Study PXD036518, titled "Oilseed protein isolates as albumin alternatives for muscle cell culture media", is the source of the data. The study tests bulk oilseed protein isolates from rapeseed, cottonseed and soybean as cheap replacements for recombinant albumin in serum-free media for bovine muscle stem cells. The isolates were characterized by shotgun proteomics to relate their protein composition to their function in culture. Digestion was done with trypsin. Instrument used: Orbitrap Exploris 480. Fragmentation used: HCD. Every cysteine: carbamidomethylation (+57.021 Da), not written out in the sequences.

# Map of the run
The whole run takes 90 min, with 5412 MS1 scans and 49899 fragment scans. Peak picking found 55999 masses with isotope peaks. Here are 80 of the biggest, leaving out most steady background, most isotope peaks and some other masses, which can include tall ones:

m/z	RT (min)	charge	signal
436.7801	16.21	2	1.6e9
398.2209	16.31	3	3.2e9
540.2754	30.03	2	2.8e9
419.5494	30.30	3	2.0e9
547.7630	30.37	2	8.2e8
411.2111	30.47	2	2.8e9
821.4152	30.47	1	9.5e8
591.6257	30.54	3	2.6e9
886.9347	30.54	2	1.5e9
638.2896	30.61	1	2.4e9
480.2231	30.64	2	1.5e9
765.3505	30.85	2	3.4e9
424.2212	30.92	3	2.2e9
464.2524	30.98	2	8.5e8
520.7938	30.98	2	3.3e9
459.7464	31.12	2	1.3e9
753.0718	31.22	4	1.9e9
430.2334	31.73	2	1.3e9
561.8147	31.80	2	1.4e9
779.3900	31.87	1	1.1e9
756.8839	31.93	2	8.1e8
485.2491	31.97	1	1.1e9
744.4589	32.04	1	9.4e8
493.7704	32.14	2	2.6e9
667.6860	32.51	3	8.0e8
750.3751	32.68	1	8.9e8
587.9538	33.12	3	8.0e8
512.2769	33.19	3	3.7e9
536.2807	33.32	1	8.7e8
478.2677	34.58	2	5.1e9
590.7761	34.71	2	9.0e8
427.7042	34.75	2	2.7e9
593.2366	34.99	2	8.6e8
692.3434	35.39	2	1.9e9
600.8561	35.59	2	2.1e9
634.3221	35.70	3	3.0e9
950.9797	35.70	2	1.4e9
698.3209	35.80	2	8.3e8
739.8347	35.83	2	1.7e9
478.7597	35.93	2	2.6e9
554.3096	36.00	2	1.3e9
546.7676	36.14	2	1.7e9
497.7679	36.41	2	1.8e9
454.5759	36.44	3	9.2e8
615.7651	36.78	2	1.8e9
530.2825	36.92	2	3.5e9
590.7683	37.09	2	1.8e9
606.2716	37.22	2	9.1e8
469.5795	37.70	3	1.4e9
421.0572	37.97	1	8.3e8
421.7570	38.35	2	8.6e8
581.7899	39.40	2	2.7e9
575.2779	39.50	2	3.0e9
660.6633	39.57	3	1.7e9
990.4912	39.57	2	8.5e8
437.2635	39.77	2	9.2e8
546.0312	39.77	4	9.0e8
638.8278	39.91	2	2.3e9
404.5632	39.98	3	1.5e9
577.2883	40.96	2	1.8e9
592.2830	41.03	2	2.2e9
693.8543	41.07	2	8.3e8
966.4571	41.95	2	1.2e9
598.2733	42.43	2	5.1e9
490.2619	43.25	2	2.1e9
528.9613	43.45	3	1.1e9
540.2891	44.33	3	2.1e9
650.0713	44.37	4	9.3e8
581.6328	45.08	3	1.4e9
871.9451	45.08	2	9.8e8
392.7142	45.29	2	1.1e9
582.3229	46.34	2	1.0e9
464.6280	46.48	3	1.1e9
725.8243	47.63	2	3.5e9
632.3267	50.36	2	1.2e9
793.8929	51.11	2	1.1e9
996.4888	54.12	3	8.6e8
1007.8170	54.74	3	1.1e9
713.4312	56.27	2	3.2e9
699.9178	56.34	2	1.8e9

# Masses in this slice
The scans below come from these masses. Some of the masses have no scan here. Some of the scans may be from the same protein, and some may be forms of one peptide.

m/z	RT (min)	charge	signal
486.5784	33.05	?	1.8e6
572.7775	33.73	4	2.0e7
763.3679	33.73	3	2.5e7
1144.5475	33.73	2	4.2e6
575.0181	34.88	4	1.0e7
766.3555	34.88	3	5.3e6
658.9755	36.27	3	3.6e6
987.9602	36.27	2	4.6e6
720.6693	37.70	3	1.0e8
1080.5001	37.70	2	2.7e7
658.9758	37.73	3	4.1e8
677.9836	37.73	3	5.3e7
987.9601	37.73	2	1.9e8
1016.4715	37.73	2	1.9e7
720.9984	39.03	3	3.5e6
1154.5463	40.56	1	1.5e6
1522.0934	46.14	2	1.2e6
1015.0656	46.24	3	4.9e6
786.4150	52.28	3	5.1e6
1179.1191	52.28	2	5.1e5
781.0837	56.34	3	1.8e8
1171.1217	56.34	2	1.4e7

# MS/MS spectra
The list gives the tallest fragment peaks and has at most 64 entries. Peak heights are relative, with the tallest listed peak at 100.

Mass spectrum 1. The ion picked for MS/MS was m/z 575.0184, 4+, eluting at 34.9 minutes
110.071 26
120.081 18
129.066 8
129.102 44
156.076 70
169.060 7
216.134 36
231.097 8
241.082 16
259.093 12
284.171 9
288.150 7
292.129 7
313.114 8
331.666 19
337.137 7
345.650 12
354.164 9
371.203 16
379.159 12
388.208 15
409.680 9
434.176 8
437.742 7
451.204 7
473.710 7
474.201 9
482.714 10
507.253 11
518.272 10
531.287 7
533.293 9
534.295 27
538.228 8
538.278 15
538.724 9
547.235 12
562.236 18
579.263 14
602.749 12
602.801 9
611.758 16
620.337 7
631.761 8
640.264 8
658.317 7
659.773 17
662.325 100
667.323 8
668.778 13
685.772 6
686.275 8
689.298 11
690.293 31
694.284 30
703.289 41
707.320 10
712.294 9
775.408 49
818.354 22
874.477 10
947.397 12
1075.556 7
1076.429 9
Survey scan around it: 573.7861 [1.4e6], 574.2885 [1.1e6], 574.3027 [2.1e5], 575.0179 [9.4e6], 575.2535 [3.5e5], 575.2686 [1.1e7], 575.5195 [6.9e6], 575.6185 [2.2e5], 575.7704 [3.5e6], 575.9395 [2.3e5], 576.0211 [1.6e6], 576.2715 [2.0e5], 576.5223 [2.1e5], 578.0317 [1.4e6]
Best candidate: QGQHQQQEEEGGSVLSGFSKH
Certainty: confident
Runners-up: -
Source protein: a variant or close relative of Glycinin G5 (GY5, P04347)
Annotation: 110.07 imm H | 120.08 imm F | 156.08 y1 | 169.06 b2-NH3 | 216.13 internal-SK | 231.10 internal-EE-CO | 241.08 internal-EE-H2O | 259.09 internal-EE | 284.17 y2 | 288.15 y5^2+ | 292.13 internal-SGF | 331.67 y6^2+ | 345.65 b6-NH3^2+ | 354.16 b6^2+ | 371.20 y3 | 379.16 internal-SGFS | 388.21 y7^2+ | 409.68 b7-NH3^2+ | 434.18 b4-NH3 | 437.74 y8^2+ | 451.20 b4 | 473.71 b8-H2O^2+ | 474.20 b8-NH3^2+ | 482.71 b8^2+ | 518.27 y4 | 538.23 b9-H2O^2+ | 538.28 y11^2+ | 538.72 b9-NH3^2+ | 547.24 b9^2+ | 562.24 b5-NH3 | 579.26 b5 | 602.75 b10-H2O^2+ | 602.80 y12^2+ | 611.76 b10^2+ | 640.26 b11^2+ | 658.32 y13-H2O^2+ | 659.77 b12-H2O^2+ | 662.33 y6 | 667.32 y13^2+ | 668.78 b12^2+ | 690.29 b6-NH3 | 703.29 b13-H2O^2+ | 707.32 b6 | 712.29 b13^2+ | 775.41 y7 | 818.35 b7-NH3 | 874.48 y8 | 947.40 b8-NH3 | 1075.56 y11 | 1076.43 b9-NH3

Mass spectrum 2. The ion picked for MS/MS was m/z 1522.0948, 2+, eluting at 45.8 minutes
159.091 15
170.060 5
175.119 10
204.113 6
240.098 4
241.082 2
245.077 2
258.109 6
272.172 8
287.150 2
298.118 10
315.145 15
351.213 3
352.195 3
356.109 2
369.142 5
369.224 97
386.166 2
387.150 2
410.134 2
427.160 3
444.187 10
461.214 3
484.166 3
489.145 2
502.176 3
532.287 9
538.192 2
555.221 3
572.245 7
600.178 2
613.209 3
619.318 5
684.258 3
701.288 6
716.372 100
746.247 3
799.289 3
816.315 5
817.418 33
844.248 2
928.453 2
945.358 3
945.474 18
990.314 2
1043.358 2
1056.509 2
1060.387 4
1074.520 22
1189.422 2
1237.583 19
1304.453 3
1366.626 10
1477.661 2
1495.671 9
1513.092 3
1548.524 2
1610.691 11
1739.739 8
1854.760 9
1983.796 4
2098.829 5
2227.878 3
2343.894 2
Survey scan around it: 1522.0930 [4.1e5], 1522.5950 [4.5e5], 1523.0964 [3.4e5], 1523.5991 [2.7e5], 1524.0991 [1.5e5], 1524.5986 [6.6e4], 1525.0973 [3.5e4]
Best candidate: WQEQEDEDEDEDEEYEQTPSYPPR
Certainty: confident
Runners-up: -
Source protein: a variant or close relative of Glycinin G5 (GY5, P04347)
Annotation: 159.09 imm W | 175.12 y1 | 240.10 internal-QE-H2O | 245.08 internal-ED | 258.11 internal-QE | 272.17 y2 | 287.15 a2 | 298.12 b2-NH3 | 315.15 b2 | 351.21 y3-H2O | 352.20 y3-NH3 | 369.14 internal-EQE-H2O | 369.22 y3 | 386.17 internal-QEQ | 387.15 internal-EQE | 427.16 b3-NH3 | 444.19 b3 | 489.15 internal-EDED | 502.18 internal-EQED | 532.29 y4 | 555.22 b4-NH3 | 572.25 b4 | 619.32 y5 | 684.26 b5-NH3 | 701.29 b5 | 716.37 y6 | 799.29 b6-NH3 | 816.32 b6 | 817.42 y7 | 928.45 y8-NH3 | 945.36 b7 | 945.47 y8 | 1043.36 b8-NH3 | 1056.51 y9-H2O | 1060.39 b8 | 1074.52 y9 | 1189.42 b9 | 1237.58 y10 | 1304.45 b10 | 1366.63 y11 | 1477.66 y12-H2O | 1495.67 y12 | 1513.09 precursor-H2O^2+ | 1548.52 b12 | 1610.69 y13 | 1739.74 y14 | 1854.76 y15 | 1983.80 y16 | 2098.83 y17 | 2227.88 y18

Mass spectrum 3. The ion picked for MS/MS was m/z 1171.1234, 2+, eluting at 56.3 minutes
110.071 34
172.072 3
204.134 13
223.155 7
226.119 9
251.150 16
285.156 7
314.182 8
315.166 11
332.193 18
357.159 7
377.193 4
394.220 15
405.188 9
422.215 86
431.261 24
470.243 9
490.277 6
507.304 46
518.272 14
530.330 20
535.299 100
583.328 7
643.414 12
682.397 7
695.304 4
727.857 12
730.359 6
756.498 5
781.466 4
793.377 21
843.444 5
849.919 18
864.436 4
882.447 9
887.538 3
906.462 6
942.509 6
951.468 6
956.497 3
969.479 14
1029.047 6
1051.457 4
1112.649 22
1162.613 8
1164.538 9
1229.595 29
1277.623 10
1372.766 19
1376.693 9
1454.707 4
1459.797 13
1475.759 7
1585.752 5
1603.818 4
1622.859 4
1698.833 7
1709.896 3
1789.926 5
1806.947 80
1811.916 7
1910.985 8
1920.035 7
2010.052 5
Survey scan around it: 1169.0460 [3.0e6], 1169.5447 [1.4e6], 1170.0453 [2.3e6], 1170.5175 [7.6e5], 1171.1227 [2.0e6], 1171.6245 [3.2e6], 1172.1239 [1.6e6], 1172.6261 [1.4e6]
Best candidate: NGLHLPSYSPYPQMIIVVQGK
Certainty: confident
Runners-up: -
Source protein: a variant or close relative of Glycinin G5 (GY5, P04347)
Annotation: 110.07 imm H | 172.07 b2 | 204.13 y2 | 223.16 internal-LH-CO | 226.12 internal-PQ | 251.15 internal-LH | 285.16 b3 | 314.18 y3-H2O | 315.17 y3-NH3 | 332.19 y3 | 357.16 internal-PQM | 394.22 a4 | 405.19 b4-NH3 | 422.22 b4 | 431.26 y4 | 470.24 internal-PQMI | 507.30 a5 | 518.27 b5-NH3 | 530.33 y5 | 535.30 b5 | 583.33 internal-PQMII | 643.41 y6 | 682.40 internal-PQMIIV | 695.30 internal-PSYSPY | 727.86 b13^2+ | 730.36 internal-PYPQMI | 756.50 y7 | 793.38 b14^2+ | 849.92 b15^2+ | 864.44 b8-H2O | 882.45 b8 | 887.54 y8 | 906.46 b16^2+ | 951.47 b9-H2O | 969.48 b9 | 1029.05 y18^2+ | 1112.65 y10 | 1162.61 precursor-NH3^2+ | 1229.60 b11 | 1372.77 y12 | 1454.71 b13 | 1459.80 y13 | 1585.75 b14 | 1622.86 y14 | 1698.83 b15 | 1709.90 y15 | 1789.93 y16-NH3 | 1806.95 y16 | 1811.92 b16 | 1910.99 b17 | 1920.04 y17 | 2010.05 b18

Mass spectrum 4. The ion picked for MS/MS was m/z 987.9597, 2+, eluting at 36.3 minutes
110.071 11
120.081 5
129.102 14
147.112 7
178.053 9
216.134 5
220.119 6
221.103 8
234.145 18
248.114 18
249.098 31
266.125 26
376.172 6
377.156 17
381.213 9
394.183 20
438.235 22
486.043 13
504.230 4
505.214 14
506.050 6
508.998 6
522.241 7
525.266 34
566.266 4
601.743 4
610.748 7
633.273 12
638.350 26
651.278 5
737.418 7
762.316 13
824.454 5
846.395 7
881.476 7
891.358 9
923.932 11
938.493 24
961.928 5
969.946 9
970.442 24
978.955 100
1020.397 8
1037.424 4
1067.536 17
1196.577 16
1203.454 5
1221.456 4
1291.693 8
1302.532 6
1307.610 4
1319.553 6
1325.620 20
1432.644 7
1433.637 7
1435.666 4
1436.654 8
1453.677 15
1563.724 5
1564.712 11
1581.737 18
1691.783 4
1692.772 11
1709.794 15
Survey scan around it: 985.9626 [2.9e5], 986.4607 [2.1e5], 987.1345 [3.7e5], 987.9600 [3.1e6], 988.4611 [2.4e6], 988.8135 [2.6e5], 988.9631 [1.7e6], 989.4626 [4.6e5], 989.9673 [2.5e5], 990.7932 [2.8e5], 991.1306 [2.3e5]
Best candidate: QHQQQEEEGGSVLSGFSK
Certainty: confident
Runners-up: -
Source protein: a variant or close relative of Glycinin G5 (GY5, P04347)
Annotation: 110.07 imm H | 120.08 imm F | 129.10 y1-H2O | 147.11 y1 | 216.13 y2-H2O | 234.15 y2 | 248.11 b2-H2O | 249.10 b2-NH3 | 266.13 b2 | 376.17 b3-H2O | 377.16 b3-NH3 | 381.21 y3 | 394.18 b3 | 438.24 y4 | 504.23 b4-H2O | 505.21 b4-NH3 | 522.24 b4 | 525.27 y5 | 610.75 b11-H2O^2+ | 633.27 b5-NH3 | 638.35 y6 | 737.42 y7 | 762.32 b6-NH3 | 824.45 y8 | 846.40 y16-H2O^2+ | 881.48 y9 | 891.36 b7-NH3 | 923.93 y17^2+ | 938.49 y10 | 978.96 precursor-H2O^2+ | 1020.40 b8-NH3 | 1037.42 b8 | 1067.54 y11 | 1196.58 y12 | 1307.61 y13-H2O | 1319.55 b12-H2O | 1325.62 y13 | 1432.64 b13-H2O | 1433.64 b13-NH3 | 1435.67 y14-H2O | 1436.65 y14-NH3 | 1453.68 y14 | 1563.72 y15-H2O | 1564.71 y15-NH3 | 1581.74 y15 | 1691.78 y16-H2O | 1692.77 y16-NH3 | 1709.79 y16

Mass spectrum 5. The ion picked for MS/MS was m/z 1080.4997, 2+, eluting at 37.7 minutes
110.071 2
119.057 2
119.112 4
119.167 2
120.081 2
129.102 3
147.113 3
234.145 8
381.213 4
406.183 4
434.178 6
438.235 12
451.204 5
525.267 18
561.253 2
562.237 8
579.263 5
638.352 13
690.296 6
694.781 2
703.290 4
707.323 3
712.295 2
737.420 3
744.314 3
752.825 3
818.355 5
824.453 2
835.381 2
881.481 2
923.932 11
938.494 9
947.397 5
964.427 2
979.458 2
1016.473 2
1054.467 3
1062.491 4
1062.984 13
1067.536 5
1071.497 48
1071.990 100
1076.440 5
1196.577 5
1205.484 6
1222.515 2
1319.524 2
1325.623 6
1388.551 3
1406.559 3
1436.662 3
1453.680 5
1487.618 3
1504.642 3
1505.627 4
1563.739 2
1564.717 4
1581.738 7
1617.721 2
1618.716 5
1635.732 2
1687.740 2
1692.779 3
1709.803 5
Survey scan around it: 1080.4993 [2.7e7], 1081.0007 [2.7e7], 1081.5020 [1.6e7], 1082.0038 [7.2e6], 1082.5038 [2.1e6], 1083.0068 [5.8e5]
Compared with scan 1, the neutral mass is about 137.06 Da lighter. Recurring here: scan 1's b4, b5, b6 and b13^2+. Shifted by that mass: scan 1's y2 to 147.11 (y1 here), y3 to 234.15 (y2 here), y4 to 381.21 (y3 here), y6 to 525.27 (y5 here), y7 to 638.35 (y6 here).
Best candidate: QGQHQQQEEEGGSVLSGFSK
Certainty: confident
Runners-up: -
Source protein: a variant or close relative of Glycinin G5 (GY5, P04347)
Annotation: 110.07 imm H | 120.08 imm F | 129.10 y1-H2O | 147.11 y1 | 234.15 y2 | 381.21 y3 | 434.18 b4-NH3 | 438.24 y4 | 451.20 b4 | 525.27 y5 | 561.25 b5-H2O | 562.24 b5-NH3 | 579.26 b5 | 638.35 y6 | 690.30 b6-NH3 | 703.29 b13-H2O^2+ | 707.32 b6 | 712.30 b13^2+ | 737.42 y7 | 752.83 b14-H2O^2+ | 824.45 y8 | 835.38 b7 | 881.48 y9 | 923.93 y17^2+ | 938.49 y10 | 947.40 b8-NH3 | 964.43 b8 | 1016.47 y19^2+ | 1067.54 y11 | 1071.50 precursor-H2O^2+ | 1071.99 precursor-NH3^2+ | 1076.44 b9-NH3 | 1196.58 y12 | 1205.48 b10-NH3 | 1222.52 b10 | 1319.52 b12-NH3 | 1325.62 y13 | 1406.56 b13-NH3 | 1436.66 y14-NH3 | 1453.68 y14 | 1504.64 b14-H2O | 1505.63 b14-NH3 | 1563.74 y15-H2O | 1564.72 y15-NH3 | 1581.74 y15 | 1617.72 b15-H2O | 1618.72 b15-NH3 | 1635.73 b15 | 1692.78 y16-NH3 | 1709.80 y16

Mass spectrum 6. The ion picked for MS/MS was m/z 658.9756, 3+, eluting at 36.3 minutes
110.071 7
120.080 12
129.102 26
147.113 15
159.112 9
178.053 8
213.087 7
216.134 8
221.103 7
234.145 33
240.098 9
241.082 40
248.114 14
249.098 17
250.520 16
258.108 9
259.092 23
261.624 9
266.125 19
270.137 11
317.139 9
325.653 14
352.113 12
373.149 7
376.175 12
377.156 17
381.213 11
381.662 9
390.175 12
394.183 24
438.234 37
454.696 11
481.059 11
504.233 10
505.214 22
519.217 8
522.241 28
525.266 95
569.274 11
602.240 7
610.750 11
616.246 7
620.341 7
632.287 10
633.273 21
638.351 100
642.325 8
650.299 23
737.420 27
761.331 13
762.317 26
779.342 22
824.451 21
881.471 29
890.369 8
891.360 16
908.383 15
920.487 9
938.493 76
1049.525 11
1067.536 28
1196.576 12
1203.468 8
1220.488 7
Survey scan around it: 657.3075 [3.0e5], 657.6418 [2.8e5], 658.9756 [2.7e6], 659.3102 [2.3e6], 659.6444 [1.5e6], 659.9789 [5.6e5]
The same neutral mass as scan 4, in a different charge state and at about the same time. Recurring here: that scan's y5, y6, y7, y8, y9, y10, y11 and y12.
Best candidate: QHQQQEEEGGSVLSGFSK
Certainty: confident
Runners-up: -
Source protein: a variant or close relative of Glycinin G5 (GY5, P04347)
Annotation: 110.07 imm H | 120.08 imm F | 129.10 y1-H2O | 147.11 y1 | 216.13 y2-H2O | 234.15 y2 | 240.10 internal-QE-H2O | 241.08 internal-EE-H2O | 248.11 b2-H2O | 249.10 b2-NH3 | 258.11 internal-QE | 259.09 internal-EE | 261.62 b4^2+ | 266.13 b2 | 317.14 b5-NH3^2+ | 325.65 b5^2+ | 376.18 b3-H2O | 377.16 b3-NH3 | 381.21 y3 | 381.66 b6-NH3^2+ | 390.18 b6^2+ | 394.18 b3 | 438.23 y4 | 454.70 b7^2+ | 504.23 b4-H2O | 505.21 b4-NH3 | 519.22 b8^2+ | 522.24 b4 | 525.27 y5 | 610.75 b11-H2O^2+ | 620.34 y6-H2O | 632.29 b5-H2O | 633.27 b5-NH3 | 638.35 y6 | 650.30 b5 | 737.42 y7 | 761.33 b6-H2O | 762.32 b6-NH3 | 779.34 b6 | 824.45 y8 | 881.47 y9 | 890.37 b7-H2O | 891.36 b7-NH3 | 908.38 b7 | 920.49 y10-H2O | 938.49 y10 | 1049.53 y11-H2O | 1067.54 y11 | 1196.58 y12 | 1220.49 b11-H2O

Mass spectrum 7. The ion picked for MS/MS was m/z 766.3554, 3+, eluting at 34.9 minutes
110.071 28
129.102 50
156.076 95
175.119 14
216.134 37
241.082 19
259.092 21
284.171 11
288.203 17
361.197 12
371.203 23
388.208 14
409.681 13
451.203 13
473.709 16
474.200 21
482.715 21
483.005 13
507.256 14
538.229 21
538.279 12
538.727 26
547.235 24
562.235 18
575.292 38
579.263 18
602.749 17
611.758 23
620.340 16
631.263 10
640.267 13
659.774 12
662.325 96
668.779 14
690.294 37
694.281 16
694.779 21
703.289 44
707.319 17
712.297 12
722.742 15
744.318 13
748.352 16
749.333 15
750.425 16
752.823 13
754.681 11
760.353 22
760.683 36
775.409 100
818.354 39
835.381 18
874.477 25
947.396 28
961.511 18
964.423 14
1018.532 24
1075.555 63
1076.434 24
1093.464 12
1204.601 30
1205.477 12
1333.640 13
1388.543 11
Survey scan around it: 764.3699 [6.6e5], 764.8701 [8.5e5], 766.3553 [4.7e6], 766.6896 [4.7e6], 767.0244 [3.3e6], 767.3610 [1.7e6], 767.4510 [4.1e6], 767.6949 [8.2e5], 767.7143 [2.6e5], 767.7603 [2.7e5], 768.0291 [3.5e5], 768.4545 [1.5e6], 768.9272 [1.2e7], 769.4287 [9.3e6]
The same neutral mass as scan 1, at another charge and at about the same time. The peaks in common include scan 1's y2, y3, y6, y7, y7^2+, y8, y11 and y11^2+.
Best candidate: QGQHQQQEEEGGSVLSGFSKH
Certainty: confident
Runners-up: -
Source protein: a variant or close relative of Glycinin G5 (GY5, P04347)
Annotation: 110.07 imm H | 156.08 y1 | 216.13 internal-SK | 241.08 internal-EE-H2O | 259.09 internal-EE | 284.17 y2 | 371.20 y3 | 388.21 y7^2+ | 409.68 b7-NH3^2+ | 451.20 b4 | 473.71 b8-H2O^2+ | 474.20 b8-NH3^2+ | 482.72 b8^2+ | 538.23 b9-H2O^2+ | 538.28 y11^2+ | 538.73 b9-NH3^2+ | 547.24 b9^2+ | 562.24 b5-NH3 | 575.29 y5 | 579.26 b5 | 602.75 b10-H2O^2+ | 611.76 b10^2+ | 631.26 b11-H2O^2+ | 640.27 b11^2+ | 659.77 b12-H2O^2+ | 662.33 y6 | 668.78 b12^2+ | 690.29 b6-NH3 | 703.29 b13-H2O^2+ | 707.32 b6 | 712.30 b13^2+ | 752.82 b14-H2O^2+ | 760.35 precursor-H2O^3+ | 760.68 precursor-NH3^3+ | 775.41 y7 | 818.35 b7-NH3 | 835.38 b7 | 874.48 y8 | 947.40 b8-NH3 | 961.51 y9 | 964.42 b8 | 1018.53 y10 | 1075.56 y11 | 1076.43 b9-NH3 | 1093.46 b9 | 1204.60 y12 | 1205.48 b10-NH3 | 1333.64 y13

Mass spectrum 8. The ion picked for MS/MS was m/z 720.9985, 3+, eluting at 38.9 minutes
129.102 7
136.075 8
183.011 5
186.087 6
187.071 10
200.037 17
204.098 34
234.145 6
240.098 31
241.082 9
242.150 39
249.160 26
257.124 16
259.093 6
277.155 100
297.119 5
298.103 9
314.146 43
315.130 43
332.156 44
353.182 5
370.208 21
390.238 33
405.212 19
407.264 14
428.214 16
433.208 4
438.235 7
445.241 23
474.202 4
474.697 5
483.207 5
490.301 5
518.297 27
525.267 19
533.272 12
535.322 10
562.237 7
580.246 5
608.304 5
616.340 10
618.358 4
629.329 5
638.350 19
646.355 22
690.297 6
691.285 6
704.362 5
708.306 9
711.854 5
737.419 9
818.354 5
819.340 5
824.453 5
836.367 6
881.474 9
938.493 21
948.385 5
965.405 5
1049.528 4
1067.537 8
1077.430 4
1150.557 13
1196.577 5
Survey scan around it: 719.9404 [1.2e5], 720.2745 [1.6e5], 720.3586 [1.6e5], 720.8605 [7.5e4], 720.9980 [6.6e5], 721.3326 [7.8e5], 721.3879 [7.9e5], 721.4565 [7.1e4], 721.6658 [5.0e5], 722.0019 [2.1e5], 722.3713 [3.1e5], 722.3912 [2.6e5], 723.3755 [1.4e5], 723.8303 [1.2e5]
Best candidate: QGQ(+0.98)HQQQEEEGGSVLSGFSK
Certainty: possible
Runners-up: QGQHQ(+0.98)QQEEEGGSVLSGFSK (unlikely); Q(+0.98)GQHQQQEEEGGSVLSGFSK (unlikely)
The doubt is over which residue is modified.
Source protein: a variant or close relative of Glycinin G5 (GY5, P04347)
Annotation for the first candidate: 129.10 y1-H2O | 186.09 b2 | 234.15 y2 | 297.12 b3-H2O | 298.10 b3-NH3 | 315.13 b3 | 405.21 internal-LSGF | 438.24 y4 | 474.20 b8-H2O^2+ | 474.70 b8-NH3^2+ | 483.21 b8^2+ | 525.27 y5 | 562.24 b5-H2O | 580.25 b5 | 638.35 y6 | 690.30 b6-H2O | 691.29 b6-NH3 | 708.31 b6 | 737.42 y7 | 818.35 b7-H2O | 819.34 b7-NH3 | 824.45 y8 | 836.37 b7 | 881.47 y9 | 938.49 y10 | 948.39 b8-NH3 | 965.41 b8 | 1049.53 y11-H2O | 1067.54 y11 | 1077.43 b9-NH3 | 1196.58 y12

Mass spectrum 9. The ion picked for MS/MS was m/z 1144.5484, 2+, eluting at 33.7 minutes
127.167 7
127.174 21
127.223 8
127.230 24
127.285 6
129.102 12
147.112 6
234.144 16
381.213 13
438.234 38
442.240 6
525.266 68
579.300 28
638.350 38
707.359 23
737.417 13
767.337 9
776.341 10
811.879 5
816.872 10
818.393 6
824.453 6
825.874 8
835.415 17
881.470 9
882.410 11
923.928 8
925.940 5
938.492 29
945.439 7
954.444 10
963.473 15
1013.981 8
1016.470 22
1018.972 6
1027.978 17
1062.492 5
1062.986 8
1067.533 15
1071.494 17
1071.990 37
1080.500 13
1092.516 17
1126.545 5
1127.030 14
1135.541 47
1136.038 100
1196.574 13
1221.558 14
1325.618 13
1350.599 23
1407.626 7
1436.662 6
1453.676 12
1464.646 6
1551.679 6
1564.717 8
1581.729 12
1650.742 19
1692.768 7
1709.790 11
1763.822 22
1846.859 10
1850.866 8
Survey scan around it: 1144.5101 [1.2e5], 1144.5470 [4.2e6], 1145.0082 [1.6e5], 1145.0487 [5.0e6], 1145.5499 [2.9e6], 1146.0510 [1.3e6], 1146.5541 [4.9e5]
Against scan 5, this peptide measures about 128.10 Da heavier. Shared peaks include scan 5's y11, y12, y13, y14, y15, y16, y17^2+ and y19^2+. Shifted by that mass: that scan's b4 to 579.30 (b5 here), b5 to 707.36 (b6 here), b6 to 835.42 (b7 here), b7 to 963.47 (b8 here), b8 to 1092.52 (b9 here).
Best candidate: KQGQHQQQEEEGGSVLSGFSK
Certainty: confident
Runners-up: -
Source protein: a variant or close relative of Glycinin G5 (GY5, P04347)
Annotation: 129.10 y1-H2O | 147.11 y1 | 234.14 y2 | 381.21 y3 | 438.23 y4 | 442.24 b4 | 525.27 y5 | 579.30 b5 | 638.35 y6 | 707.36 b6 | 737.42 y7 | 767.34 b14-H2O^2+ | 776.34 b14^2+ | 816.87 b15-H2O^2+ | 818.39 b7-NH3 | 824.45 y8 | 825.87 b15^2+ | 835.42 b7 | 881.47 y9 | 882.41 b16^2+ | 923.93 y17^2+ | 925.94 b17^2+ | 938.49 y10 | 945.44 b18-H2O^2+ | 954.44 b18^2+ | 963.47 b8 | 1016.47 y19^2+ | 1018.97 b19-H2O^2+ | 1027.98 b19^2+ | 1062.49 b20-H2O^2+ | 1062.99 b20-NH3^2+ | 1067.53 y11 | 1071.49 b20^2+ | 1071.99 y20-NH3^2+ | 1080.50 y20^2+ | 1092.52 b9 | 1135.54 precursor-H2O^2+ | 1136.04 precursor-NH3^2+ | 1196.57 y12 | 1221.56 b10 | 1325.62 y13 | 1350.60 b11 | 1407.63 b12 | 1436.66 y14-NH3 | 1453.68 y14 | 1464.65 b13 | 1551.68 b14 | 1564.72 y15-NH3 | 1581.73 y15 | 1650.74 b15 | 1692.77 y16-NH3 | 1709.79 y16 | 1763.82 b16 | 1846.86 y17 | 1850.87 b17

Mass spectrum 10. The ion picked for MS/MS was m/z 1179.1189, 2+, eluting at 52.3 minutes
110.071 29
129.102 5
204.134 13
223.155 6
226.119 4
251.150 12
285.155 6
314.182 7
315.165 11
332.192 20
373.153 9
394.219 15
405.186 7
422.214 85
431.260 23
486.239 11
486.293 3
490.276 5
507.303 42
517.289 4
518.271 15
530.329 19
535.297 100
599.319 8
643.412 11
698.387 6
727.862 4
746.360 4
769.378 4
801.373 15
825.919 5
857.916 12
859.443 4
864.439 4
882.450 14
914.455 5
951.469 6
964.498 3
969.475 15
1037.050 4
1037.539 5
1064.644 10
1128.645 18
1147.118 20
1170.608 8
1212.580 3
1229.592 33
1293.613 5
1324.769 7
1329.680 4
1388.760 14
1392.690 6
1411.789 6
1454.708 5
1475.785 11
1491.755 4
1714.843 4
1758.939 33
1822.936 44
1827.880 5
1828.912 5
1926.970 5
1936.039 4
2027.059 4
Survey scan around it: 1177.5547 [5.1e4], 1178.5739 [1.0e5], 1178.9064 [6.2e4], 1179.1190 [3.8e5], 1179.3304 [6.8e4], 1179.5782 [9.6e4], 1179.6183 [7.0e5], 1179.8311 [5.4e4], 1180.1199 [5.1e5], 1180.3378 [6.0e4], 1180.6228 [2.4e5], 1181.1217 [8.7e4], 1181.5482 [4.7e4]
Relative to scan 3, the neutral mass is about 15.99 Da heavier. Recurring here: that scan's b11, b13, b13^2+, y2, y3, y4, y5 and y6. Moved by the same mass, divided by the ion's charge: that scan's b14^2+ to 801.37, b15^2+ to 857.92, b16^2+ to 914.46, b17 to 1926.97, y10 to 1128.65.
Best candidate: NGLHLPSYSPYPQM(+15.99)IIVVQGK
Certainty: confident
Runners-up: -
Source protein: a variant or close relative of Glycinin G5 (GY5, P04347)
Annotation: 110.07 imm H | 129.10 y1-H2O | 204.13 y2 | 223.16 internal-LH-CO | 226.12 internal-PQ | 251.15 internal-LH | 285.16 b3 | 314.18 y3-H2O | 315.17 y3-NH3 | 332.19 y3 | 373.15 internal-PQM(+15.99) | 394.22 a4 | 405.19 b4-NH3 | 422.21 b4 | 431.26 y4 | 486.24 internal-PQM(+15.99)I | 507.30 a5 | 517.29 b5-H2O | 518.27 b5-NH3 | 530.33 y5 | 535.30 b5 | 599.32 internal-PQM(+15.99)II | 643.41 y6 | 698.39 internal-PQM(+15.99)IIV | 727.86 b13^2+ | 801.37 b14^2+ | 857.92 b15^2+ | 864.44 b8-H2O | 882.45 b8 | 914.46 b16^2+ | 951.47 b9-H2O | 969.48 b9 | 1037.05 y18^2+ | 1064.64 y10-CH4SO | 1128.65 y10 | 1147.12 precursor-CH4SO^2+ | 1170.61 precursor-NH3^2+ | 1229.59 b11 | 1388.76 y12 | 1411.79 y13-CH4SO | 1454.71 b13 | 1475.79 y13 | 1758.94 y16-CH4SO | 1822.94 y16 | 1926.97 b17 | 1936.04 y17

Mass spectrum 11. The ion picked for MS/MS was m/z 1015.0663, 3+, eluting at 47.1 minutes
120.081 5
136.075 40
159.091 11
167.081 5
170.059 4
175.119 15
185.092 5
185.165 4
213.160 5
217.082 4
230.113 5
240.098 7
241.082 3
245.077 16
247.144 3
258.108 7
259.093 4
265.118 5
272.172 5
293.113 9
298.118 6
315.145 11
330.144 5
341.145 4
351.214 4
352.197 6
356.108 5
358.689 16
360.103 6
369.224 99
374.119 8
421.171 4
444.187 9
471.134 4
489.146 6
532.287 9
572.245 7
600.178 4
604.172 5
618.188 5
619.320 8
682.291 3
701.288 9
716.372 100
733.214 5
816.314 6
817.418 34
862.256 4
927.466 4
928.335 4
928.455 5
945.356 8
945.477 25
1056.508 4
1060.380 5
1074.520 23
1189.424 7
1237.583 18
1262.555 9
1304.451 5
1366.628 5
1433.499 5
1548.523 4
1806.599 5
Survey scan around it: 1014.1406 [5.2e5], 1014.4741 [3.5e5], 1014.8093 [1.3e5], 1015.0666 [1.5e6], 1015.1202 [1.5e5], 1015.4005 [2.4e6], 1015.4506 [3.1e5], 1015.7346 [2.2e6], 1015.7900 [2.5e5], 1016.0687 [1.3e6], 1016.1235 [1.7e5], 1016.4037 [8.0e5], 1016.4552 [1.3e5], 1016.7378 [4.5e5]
The same neutral mass as scan 2, in a different charge state. The peaks in common include that scan's y4, y5, y6, y7, y8, y9, y10 and y11.
Best candidate: WQEQEDEDEDEDEEYEQTPSYPPR
Certainty: confident
Runners-up: -
Source protein: a variant or close relative of Glycinin G5 (GY5, P04347)
Annotation: 136.08 imm Y | 159.09 imm W | 167.08 internal-PS-H2O | 175.12 y1 | 185.09 internal-PS | 217.08 internal-ED-CO | 230.11 internal-QT | 240.10 internal-QE-H2O | 241.08 internal-EE-H2O | 245.08 internal-ED | 258.11 internal-QE | 259.09 internal-EE | 265.12 internal-EY-CO | 272.17 y2 | 293.11 internal-EY | 298.12 b2-NH3 | 315.15 b2 | 351.21 y3-H2O | 352.20 y3-NH3 | 356.11 internal-EDE-H2O | 358.69 y6^2+ | 360.10 internal-DED | 369.22 y3 | 374.12 internal-EDE | 421.17 internal-YEQ | 444.19 b3 | 489.15 internal-EDED | 532.29 y4 | 572.25 b4 | 619.32 y5 | 701.29 b5 | 716.37 y6 | 816.31 b6 | 817.42 y7 | 927.47 y8-H2O | 928.34 b7-NH3 | 928.46 y8-NH3 | 945.36 b7 | 945.48 y8 | 1056.51 y9-H2O | 1060.38 b8 | 1074.52 y9 | 1189.42 b9 | 1237.58 y10 | 1304.45 b10 | 1366.63 y11 | 1433.50 b11 | 1548.52 b12 | 1806.60 b14

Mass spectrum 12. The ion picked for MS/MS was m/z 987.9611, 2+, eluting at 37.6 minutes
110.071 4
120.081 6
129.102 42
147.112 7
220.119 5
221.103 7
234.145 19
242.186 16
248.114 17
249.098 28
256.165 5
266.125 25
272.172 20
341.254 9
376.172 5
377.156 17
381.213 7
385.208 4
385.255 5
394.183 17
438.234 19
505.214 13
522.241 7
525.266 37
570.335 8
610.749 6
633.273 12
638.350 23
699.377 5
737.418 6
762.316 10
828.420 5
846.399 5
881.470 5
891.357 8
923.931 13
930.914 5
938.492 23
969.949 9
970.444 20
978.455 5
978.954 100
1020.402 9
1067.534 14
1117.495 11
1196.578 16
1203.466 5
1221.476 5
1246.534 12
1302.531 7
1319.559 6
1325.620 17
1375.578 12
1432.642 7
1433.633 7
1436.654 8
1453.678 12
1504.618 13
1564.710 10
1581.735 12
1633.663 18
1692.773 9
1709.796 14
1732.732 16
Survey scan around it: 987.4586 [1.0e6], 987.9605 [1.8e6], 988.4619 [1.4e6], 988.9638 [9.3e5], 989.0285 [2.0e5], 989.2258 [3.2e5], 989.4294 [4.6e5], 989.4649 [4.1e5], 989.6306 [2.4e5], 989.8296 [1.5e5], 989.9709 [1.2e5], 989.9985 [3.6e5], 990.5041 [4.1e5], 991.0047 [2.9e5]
Same neutral mass as scan 6, in a different charge state. Recurring here: scan 6's y4, y5, y6, y7, y9, y10, y11 and y12.
Best candidate: QHQQQEEEGGSVLSGFSK
Certainty: confident
Runners-up: -
Source protein: a variant or close relative of Glycinin G5 (GY5, P04347)
Annotation: 110.07 imm H | 120.08 imm F | 129.10 y1-H2O | 147.11 y1 | 234.15 y2 | 248.11 b2-H2O | 249.10 b2-NH3 | 266.13 b2 | 376.17 b3-H2O | 377.16 b3-NH3 | 381.21 y3 | 394.18 b3 | 438.23 y4 | 505.21 b4-NH3 | 522.24 b4 | 525.27 y5 | 610.75 b11-H2O^2+ | 633.27 b5-NH3 | 638.35 y6 | 737.42 y7 | 762.32 b6-NH3 | 846.40 y16-H2O^2+ | 881.47 y9 | 891.36 b7-NH3 | 923.93 y17^2+ | 938.49 y10 | 978.95 precursor-H2O^2+ | 1020.40 b8-NH3 | 1067.53 y11 | 1196.58 y12 | 1221.48 b11-NH3 | 1319.56 b12-H2O | 1325.62 y13 | 1432.64 b13-H2O | 1433.63 b13-NH3 | 1436.65 y14-NH3 | 1453.68 y14 | 1564.71 y15-NH3 | 1581.74 y15 | 1692.77 y16-NH3 | 1709.80 y16

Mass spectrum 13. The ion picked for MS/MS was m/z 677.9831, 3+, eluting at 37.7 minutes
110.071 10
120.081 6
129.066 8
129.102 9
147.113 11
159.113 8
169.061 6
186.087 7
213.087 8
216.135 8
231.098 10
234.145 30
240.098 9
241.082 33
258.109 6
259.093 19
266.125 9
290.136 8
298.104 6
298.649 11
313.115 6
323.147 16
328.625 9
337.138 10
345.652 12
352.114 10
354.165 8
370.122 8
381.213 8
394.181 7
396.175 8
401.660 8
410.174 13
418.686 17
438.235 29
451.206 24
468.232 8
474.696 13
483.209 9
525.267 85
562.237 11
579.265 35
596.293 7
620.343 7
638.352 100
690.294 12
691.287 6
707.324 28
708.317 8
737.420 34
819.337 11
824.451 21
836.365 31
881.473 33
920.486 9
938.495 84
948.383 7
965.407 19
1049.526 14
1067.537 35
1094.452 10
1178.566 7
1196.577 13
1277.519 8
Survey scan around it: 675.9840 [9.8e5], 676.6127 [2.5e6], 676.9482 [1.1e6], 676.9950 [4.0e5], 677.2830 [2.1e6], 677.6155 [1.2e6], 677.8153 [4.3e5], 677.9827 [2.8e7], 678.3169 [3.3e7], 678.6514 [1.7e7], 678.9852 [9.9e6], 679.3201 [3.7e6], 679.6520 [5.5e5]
Compared with scan 12, the neutral mass is about 57.02 Da heavier. The two peak together, so the shorter may have broken off the longer in the ion source. The peaks in common include scan 12's y4, y5, y6, y7, y9, y10, y11 and y12. Shifted by that mass: scan 12's b2 to 323.15 (b3 here), b3 to 451.21 (b4 here), b4 to 579.27 (b5 here).
Best candidate: GQHQQQEEEGGSVLSGFSK
Certainty: confident
Runners-up: -
Source protein: a variant or close relative of Glycinin G5 (GY5, P04347)
Annotation: 110.07 imm H | 120.08 imm F | 129.10 y1-H2O | 147.11 y1 | 169.06 b2-NH3 | 186.09 b2 | 216.14 y2-H2O | 231.10 internal-EE-CO | 234.15 y2 | 240.10 internal-QE-H2O | 241.08 internal-EE-H2O | 258.11 internal-QE | 259.09 internal-EE | 266.13 internal-QH | 290.14 b5^2+ | 323.15 b3 | 345.65 b6-NH3^2+ | 354.17 b6^2+ | 381.21 y3 | 394.18 internal-QHQ | 410.17 b7-NH3^2+ | 418.69 b7^2+ | 438.24 y4 | 451.21 b4 | 474.70 b8-NH3^2+ | 483.21 b8^2+ | 525.27 y5 | 562.24 b5-NH3 | 579.27 b5 | 620.34 y6-H2O | 638.35 y6 | 690.29 b6-NH3 | 707.32 b6 | 737.42 y7 | 819.34 b7-NH3 | 824.45 y8 | 836.37 b7 | 881.47 y9 | 920.49 y10-H2O | 938.50 y10 | 948.38 b8-NH3 | 965.41 b8 | 1049.53 y11-H2O | 1067.54 y11 | 1094.45 b9 | 1178.57 y12-H2O | 1196.58 y12 | 1277.52 b12-H2O

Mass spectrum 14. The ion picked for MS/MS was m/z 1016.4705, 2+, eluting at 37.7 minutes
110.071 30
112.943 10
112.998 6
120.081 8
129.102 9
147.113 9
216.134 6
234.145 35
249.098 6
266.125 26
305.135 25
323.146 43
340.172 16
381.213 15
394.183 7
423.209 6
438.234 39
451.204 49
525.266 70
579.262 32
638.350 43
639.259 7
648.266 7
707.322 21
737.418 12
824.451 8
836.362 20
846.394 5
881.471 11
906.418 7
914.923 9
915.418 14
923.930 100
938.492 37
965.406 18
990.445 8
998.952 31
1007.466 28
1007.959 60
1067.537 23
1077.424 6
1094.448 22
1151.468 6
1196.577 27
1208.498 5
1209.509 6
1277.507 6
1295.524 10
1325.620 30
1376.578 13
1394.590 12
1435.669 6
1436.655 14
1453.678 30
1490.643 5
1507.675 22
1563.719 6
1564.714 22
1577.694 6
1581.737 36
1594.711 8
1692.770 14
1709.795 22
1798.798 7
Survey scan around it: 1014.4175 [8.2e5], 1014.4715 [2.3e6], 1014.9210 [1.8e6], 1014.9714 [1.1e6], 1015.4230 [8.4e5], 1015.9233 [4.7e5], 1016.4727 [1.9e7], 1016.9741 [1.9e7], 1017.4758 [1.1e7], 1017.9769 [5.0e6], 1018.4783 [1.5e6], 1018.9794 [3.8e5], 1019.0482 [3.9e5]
The same neutral mass as scan 13, at another charge and at about the same time. The peaks in common include scan 13's y5, y6, y7, y8, y9, y10, y11 and y12.
Best candidate: GQHQQQEEEGGSVLSGFSK
Certainty: confident
Runners-up: -
Source protein: a variant or close relative of Glycinin G5 (GY5, P04347)
Annotation: 110.07 imm H | 120.08 imm F | 129.10 y1-H2O | 147.11 y1 | 216.13 y2-H2O | 234.15 y2 | 266.13 internal-QH | 305.14 b3-H2O | 323.15 b3 | 381.21 y3 | 394.18 internal-QHQ | 423.21 a4 | 438.23 y4 | 451.20 b4 | 525.27 y5 | 579.26 b5 | 638.35 y6 | 639.26 b12-H2O^2+ | 648.27 b12^2+ | 707.32 b6 | 737.42 y7 | 824.45 y8 | 836.36 b7 | 846.39 y16-H2O^2+ | 881.47 y9 | 914.92 y17-H2O^2+ | 915.42 y17-NH3^2+ | 923.93 y17^2+ | 938.49 y10 | 965.41 b8 | 1007.47 precursor-H2O^2+ | 1007.96 precursor-NH3^2+ | 1067.54 y11 | 1077.42 b9-NH3 | 1094.45 b9 | 1151.47 b10 | 1196.58 y12 | 1208.50 b11 | 1209.51 b11 isotope | 1277.51 b12-H2O | 1295.52 b12 | 1325.62 y13 | 1376.58 b13-H2O | 1394.59 b13 | 1435.67 y14-H2O | 1436.66 y14-NH3 | 1453.68 y14 | 1490.64 b14-NH3 | 1507.68 b14 | 1563.72 y15-H2O | 1564.71 y15-NH3 | 1577.69 b15-NH3 | 1581.74 y15 | 1594.71 b15 | 1692.77 y16-NH3 | 1709.80 y16 | 1798.80 b17

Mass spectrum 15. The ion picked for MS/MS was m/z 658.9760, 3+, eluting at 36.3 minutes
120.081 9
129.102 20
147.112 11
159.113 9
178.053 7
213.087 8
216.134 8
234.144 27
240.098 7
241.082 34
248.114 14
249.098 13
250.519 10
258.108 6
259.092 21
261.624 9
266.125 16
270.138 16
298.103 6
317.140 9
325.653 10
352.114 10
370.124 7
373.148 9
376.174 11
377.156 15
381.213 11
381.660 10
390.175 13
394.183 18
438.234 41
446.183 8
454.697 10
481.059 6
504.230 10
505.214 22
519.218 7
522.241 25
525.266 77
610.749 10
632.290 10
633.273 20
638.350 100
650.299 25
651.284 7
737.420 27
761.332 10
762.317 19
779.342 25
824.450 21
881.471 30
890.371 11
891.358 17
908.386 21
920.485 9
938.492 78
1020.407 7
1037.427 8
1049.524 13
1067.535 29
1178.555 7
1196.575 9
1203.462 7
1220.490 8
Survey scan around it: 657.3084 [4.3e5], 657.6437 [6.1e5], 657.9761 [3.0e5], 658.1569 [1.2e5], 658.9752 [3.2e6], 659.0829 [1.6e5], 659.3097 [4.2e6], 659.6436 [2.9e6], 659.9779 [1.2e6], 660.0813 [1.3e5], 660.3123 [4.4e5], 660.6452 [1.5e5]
The same precursor as scan 6 and at about the same time. The peaks in common include scan 6's y5, y6, y7, y8, y9, y10, y11 and y12.
Best candidate: QHQQQEEEGGSVLSGFSK
Certainty: confident
Runners-up: -
Source protein: a variant or close relative of Glycinin G5 (GY5, P04347)
Annotation: 120.08 imm F | 129.10 y1-H2O | 147.11 y1 | 216.13 y2-H2O | 234.14 y2 | 240.10 internal-QE-H2O | 241.08 internal-EE-H2O | 248.11 b2-H2O | 249.10 b2-NH3 | 258.11 internal-QE | 259.09 internal-EE | 261.62 b4^2+ | 266.13 b2 | 317.14 b5-NH3^2+ | 325.65 b5^2+ | 376.17 b3-H2O | 377.16 b3-NH3 | 381.21 y3 | 381.66 b6-NH3^2+ | 390.18 b6^2+ | 394.18 b3 | 438.23 y4 | 446.18 b7-NH3^2+ | 454.70 b7^2+ | 504.23 b4-H2O | 505.21 b4-NH3 | 519.22 b8^2+ | 522.24 b4 | 525.27 y5 | 610.75 b11-H2O^2+ | 632.29 b5-H2O | 633.27 b5-NH3 | 638.35 y6 | 650.30 b5 | 737.42 y7 | 761.33 b6-H2O | 762.32 b6-NH3 | 779.34 b6 | 824.45 y8 | 881.47 y9 | 890.37 b7-H2O | 891.36 b7-NH3 | 908.39 b7 | 920.49 y10-H2O | 938.49 y10 | 1020.41 b8-NH3 | 1037.43 b8 | 1049.52 y11-H2O | 1067.54 y11 | 1196.58 y12 | 1220.49 b11-H2O

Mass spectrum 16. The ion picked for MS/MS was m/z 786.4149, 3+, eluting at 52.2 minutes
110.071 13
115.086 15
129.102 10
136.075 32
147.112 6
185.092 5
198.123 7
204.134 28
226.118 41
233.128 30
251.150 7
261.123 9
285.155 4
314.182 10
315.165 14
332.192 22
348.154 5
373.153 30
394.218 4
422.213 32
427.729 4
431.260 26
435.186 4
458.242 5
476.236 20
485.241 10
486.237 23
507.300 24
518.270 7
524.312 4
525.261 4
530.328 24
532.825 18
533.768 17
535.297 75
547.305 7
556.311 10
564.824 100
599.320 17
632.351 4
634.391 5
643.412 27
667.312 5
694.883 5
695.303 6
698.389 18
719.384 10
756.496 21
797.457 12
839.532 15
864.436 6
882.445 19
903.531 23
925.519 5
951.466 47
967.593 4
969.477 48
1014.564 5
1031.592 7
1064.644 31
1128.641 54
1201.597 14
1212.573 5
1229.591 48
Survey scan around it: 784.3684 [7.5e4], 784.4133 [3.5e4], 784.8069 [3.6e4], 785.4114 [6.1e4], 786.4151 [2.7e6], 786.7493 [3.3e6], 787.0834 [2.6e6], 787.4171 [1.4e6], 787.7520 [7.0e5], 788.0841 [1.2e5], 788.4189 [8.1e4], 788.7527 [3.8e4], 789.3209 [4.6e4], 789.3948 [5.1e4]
Same neutral mass as scan 10, at another charge and at about the same time. Shared peaks include scan 10's b9, b11, y2, y3, y4, y5, y6 and y10.
Best candidate: NGLHLPSYSPYPQM(+15.99)IIVVQGK
Certainty: confident
Runners-up: -
Source protein: a variant or close relative of Glycinin G5 (GY5, P04347)
Annotation: 110.07 imm H | 129.10 y1-H2O | 136.08 imm Y | 147.11 y1 | 185.09 internal-PS | 198.12 internal-PQ-CO | 204.13 y2 | 226.12 internal-PQ | 233.13 internal-PY-CO | 251.15 internal-LH | 261.12 internal-PY | 285.16 b3 | 314.18 y3-H2O | 315.17 y3-NH3 | 332.19 y3 | 348.15 internal-PSY | 373.15 internal-PQM(+15.99) | 394.22 a4 | 422.21 b4 | 431.26 y4 | 435.19 internal-PSYS | 476.24 b9-H2O^2+ | 485.24 b9^2+ | 486.24 internal-PYPQ | 507.30 a5 | 518.27 b5-NH3 | 525.26 b10-NH3^2+ | 530.33 y5 | 532.83 y10-CH4SO^2+ | 533.77 b10^2+ | 535.30 b5 | 556.31 y10-NH3^2+ | 564.82 y10^2+ | 599.32 internal-PQM(+15.99)II | 632.35 b6 | 643.41 y6 | 694.88 y12^2+ | 695.30 internal-PSYSPY | 698.39 internal-PQM(+15.99)IIV | 719.38 b7 | 756.50 y7 | 839.53 y8-CH4SO | 864.44 b8-H2O | 882.45 b8 | 903.53 y8 | 951.47 b9-H2O | 967.59 y9-CH4SO | 969.48 b9 | 1014.56 y9-NH3 | 1031.59 y9 | 1064.64 y10-CH4SO | 1128.64 y10 | 1201.60 a11 | 1212.57 b11-NH3 | 1229.59 b11

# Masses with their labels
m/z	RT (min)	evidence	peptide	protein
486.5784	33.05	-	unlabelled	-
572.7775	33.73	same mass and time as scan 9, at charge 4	KQGQHQQQEEEGGSVLSGFSK	a variant or close relative of GY5
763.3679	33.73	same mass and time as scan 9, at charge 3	KQGQHQQQEEEGGSVLSGFSK	a variant or close relative of GY5
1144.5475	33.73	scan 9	KQGQHQQQEEEGGSVLSGFSK	a variant or close relative of GY5
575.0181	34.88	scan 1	QGQHQQQEEEGGSVLSGFSKH	a variant or close relative of GY5
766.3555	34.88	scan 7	QGQHQQQEEEGGSVLSGFSKH	a variant or close relative of GY5
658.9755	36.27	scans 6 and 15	QHQQQEEEGGSVLSGFSK	a variant or close relative of GY5
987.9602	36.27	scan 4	QHQQQEEEGGSVLSGFSK	a variant or close relative of GY5
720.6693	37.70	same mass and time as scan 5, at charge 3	QGQHQQQEEEGGSVLSGFSK	a variant or close relative of GY5
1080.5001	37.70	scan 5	QGQHQQQEEEGGSVLSGFSK	a variant or close relative of GY5
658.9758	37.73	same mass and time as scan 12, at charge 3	QHQQQEEEGGSVLSGFSK	a variant or close relative of GY5
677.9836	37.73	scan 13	GQHQQQEEEGGSVLSGFSK	a variant or close relative of GY5
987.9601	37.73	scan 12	QHQQQEEEGGSVLSGFSK	a variant or close relative of GY5
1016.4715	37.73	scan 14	GQHQQQEEEGGSVLSGFSK	a variant or close relative of GY5
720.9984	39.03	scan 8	QGQ(+0.98)HQQQEEEGGSVLSGFSK (site uncertain)	a variant or close relative of GY5
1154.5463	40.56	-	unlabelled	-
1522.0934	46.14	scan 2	WQEQEDEDEDEDEEYEQTPSYPPR	a variant or close relative of GY5
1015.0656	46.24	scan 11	WQEQEDEDEDEDEEYEQTPSYPPR	a variant or close relative of GY5
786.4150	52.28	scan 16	NGLHLPSYSPYPQM(+15.99)IIVVQGK	a variant or close relative of GY5
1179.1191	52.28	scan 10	NGLHLPSYSPYPQM(+15.99)IIVVQGK	a variant or close relative of GY5
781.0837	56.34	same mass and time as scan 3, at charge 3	NGLHLPSYSPYPQMIIVVQGK	a variant or close relative of GY5
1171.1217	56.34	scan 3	NGLHLPSYSPYPQMIIVVQGK	a variant or close relative of GY5

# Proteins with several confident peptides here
- Scans 1, 2, 3, 4, 5, 6, 7, 8, 9, 10, 11, 12, 13, 14, 15 and 16: 7 peptides of Glycinin G5 (GY5, P04347) or of its close relatives.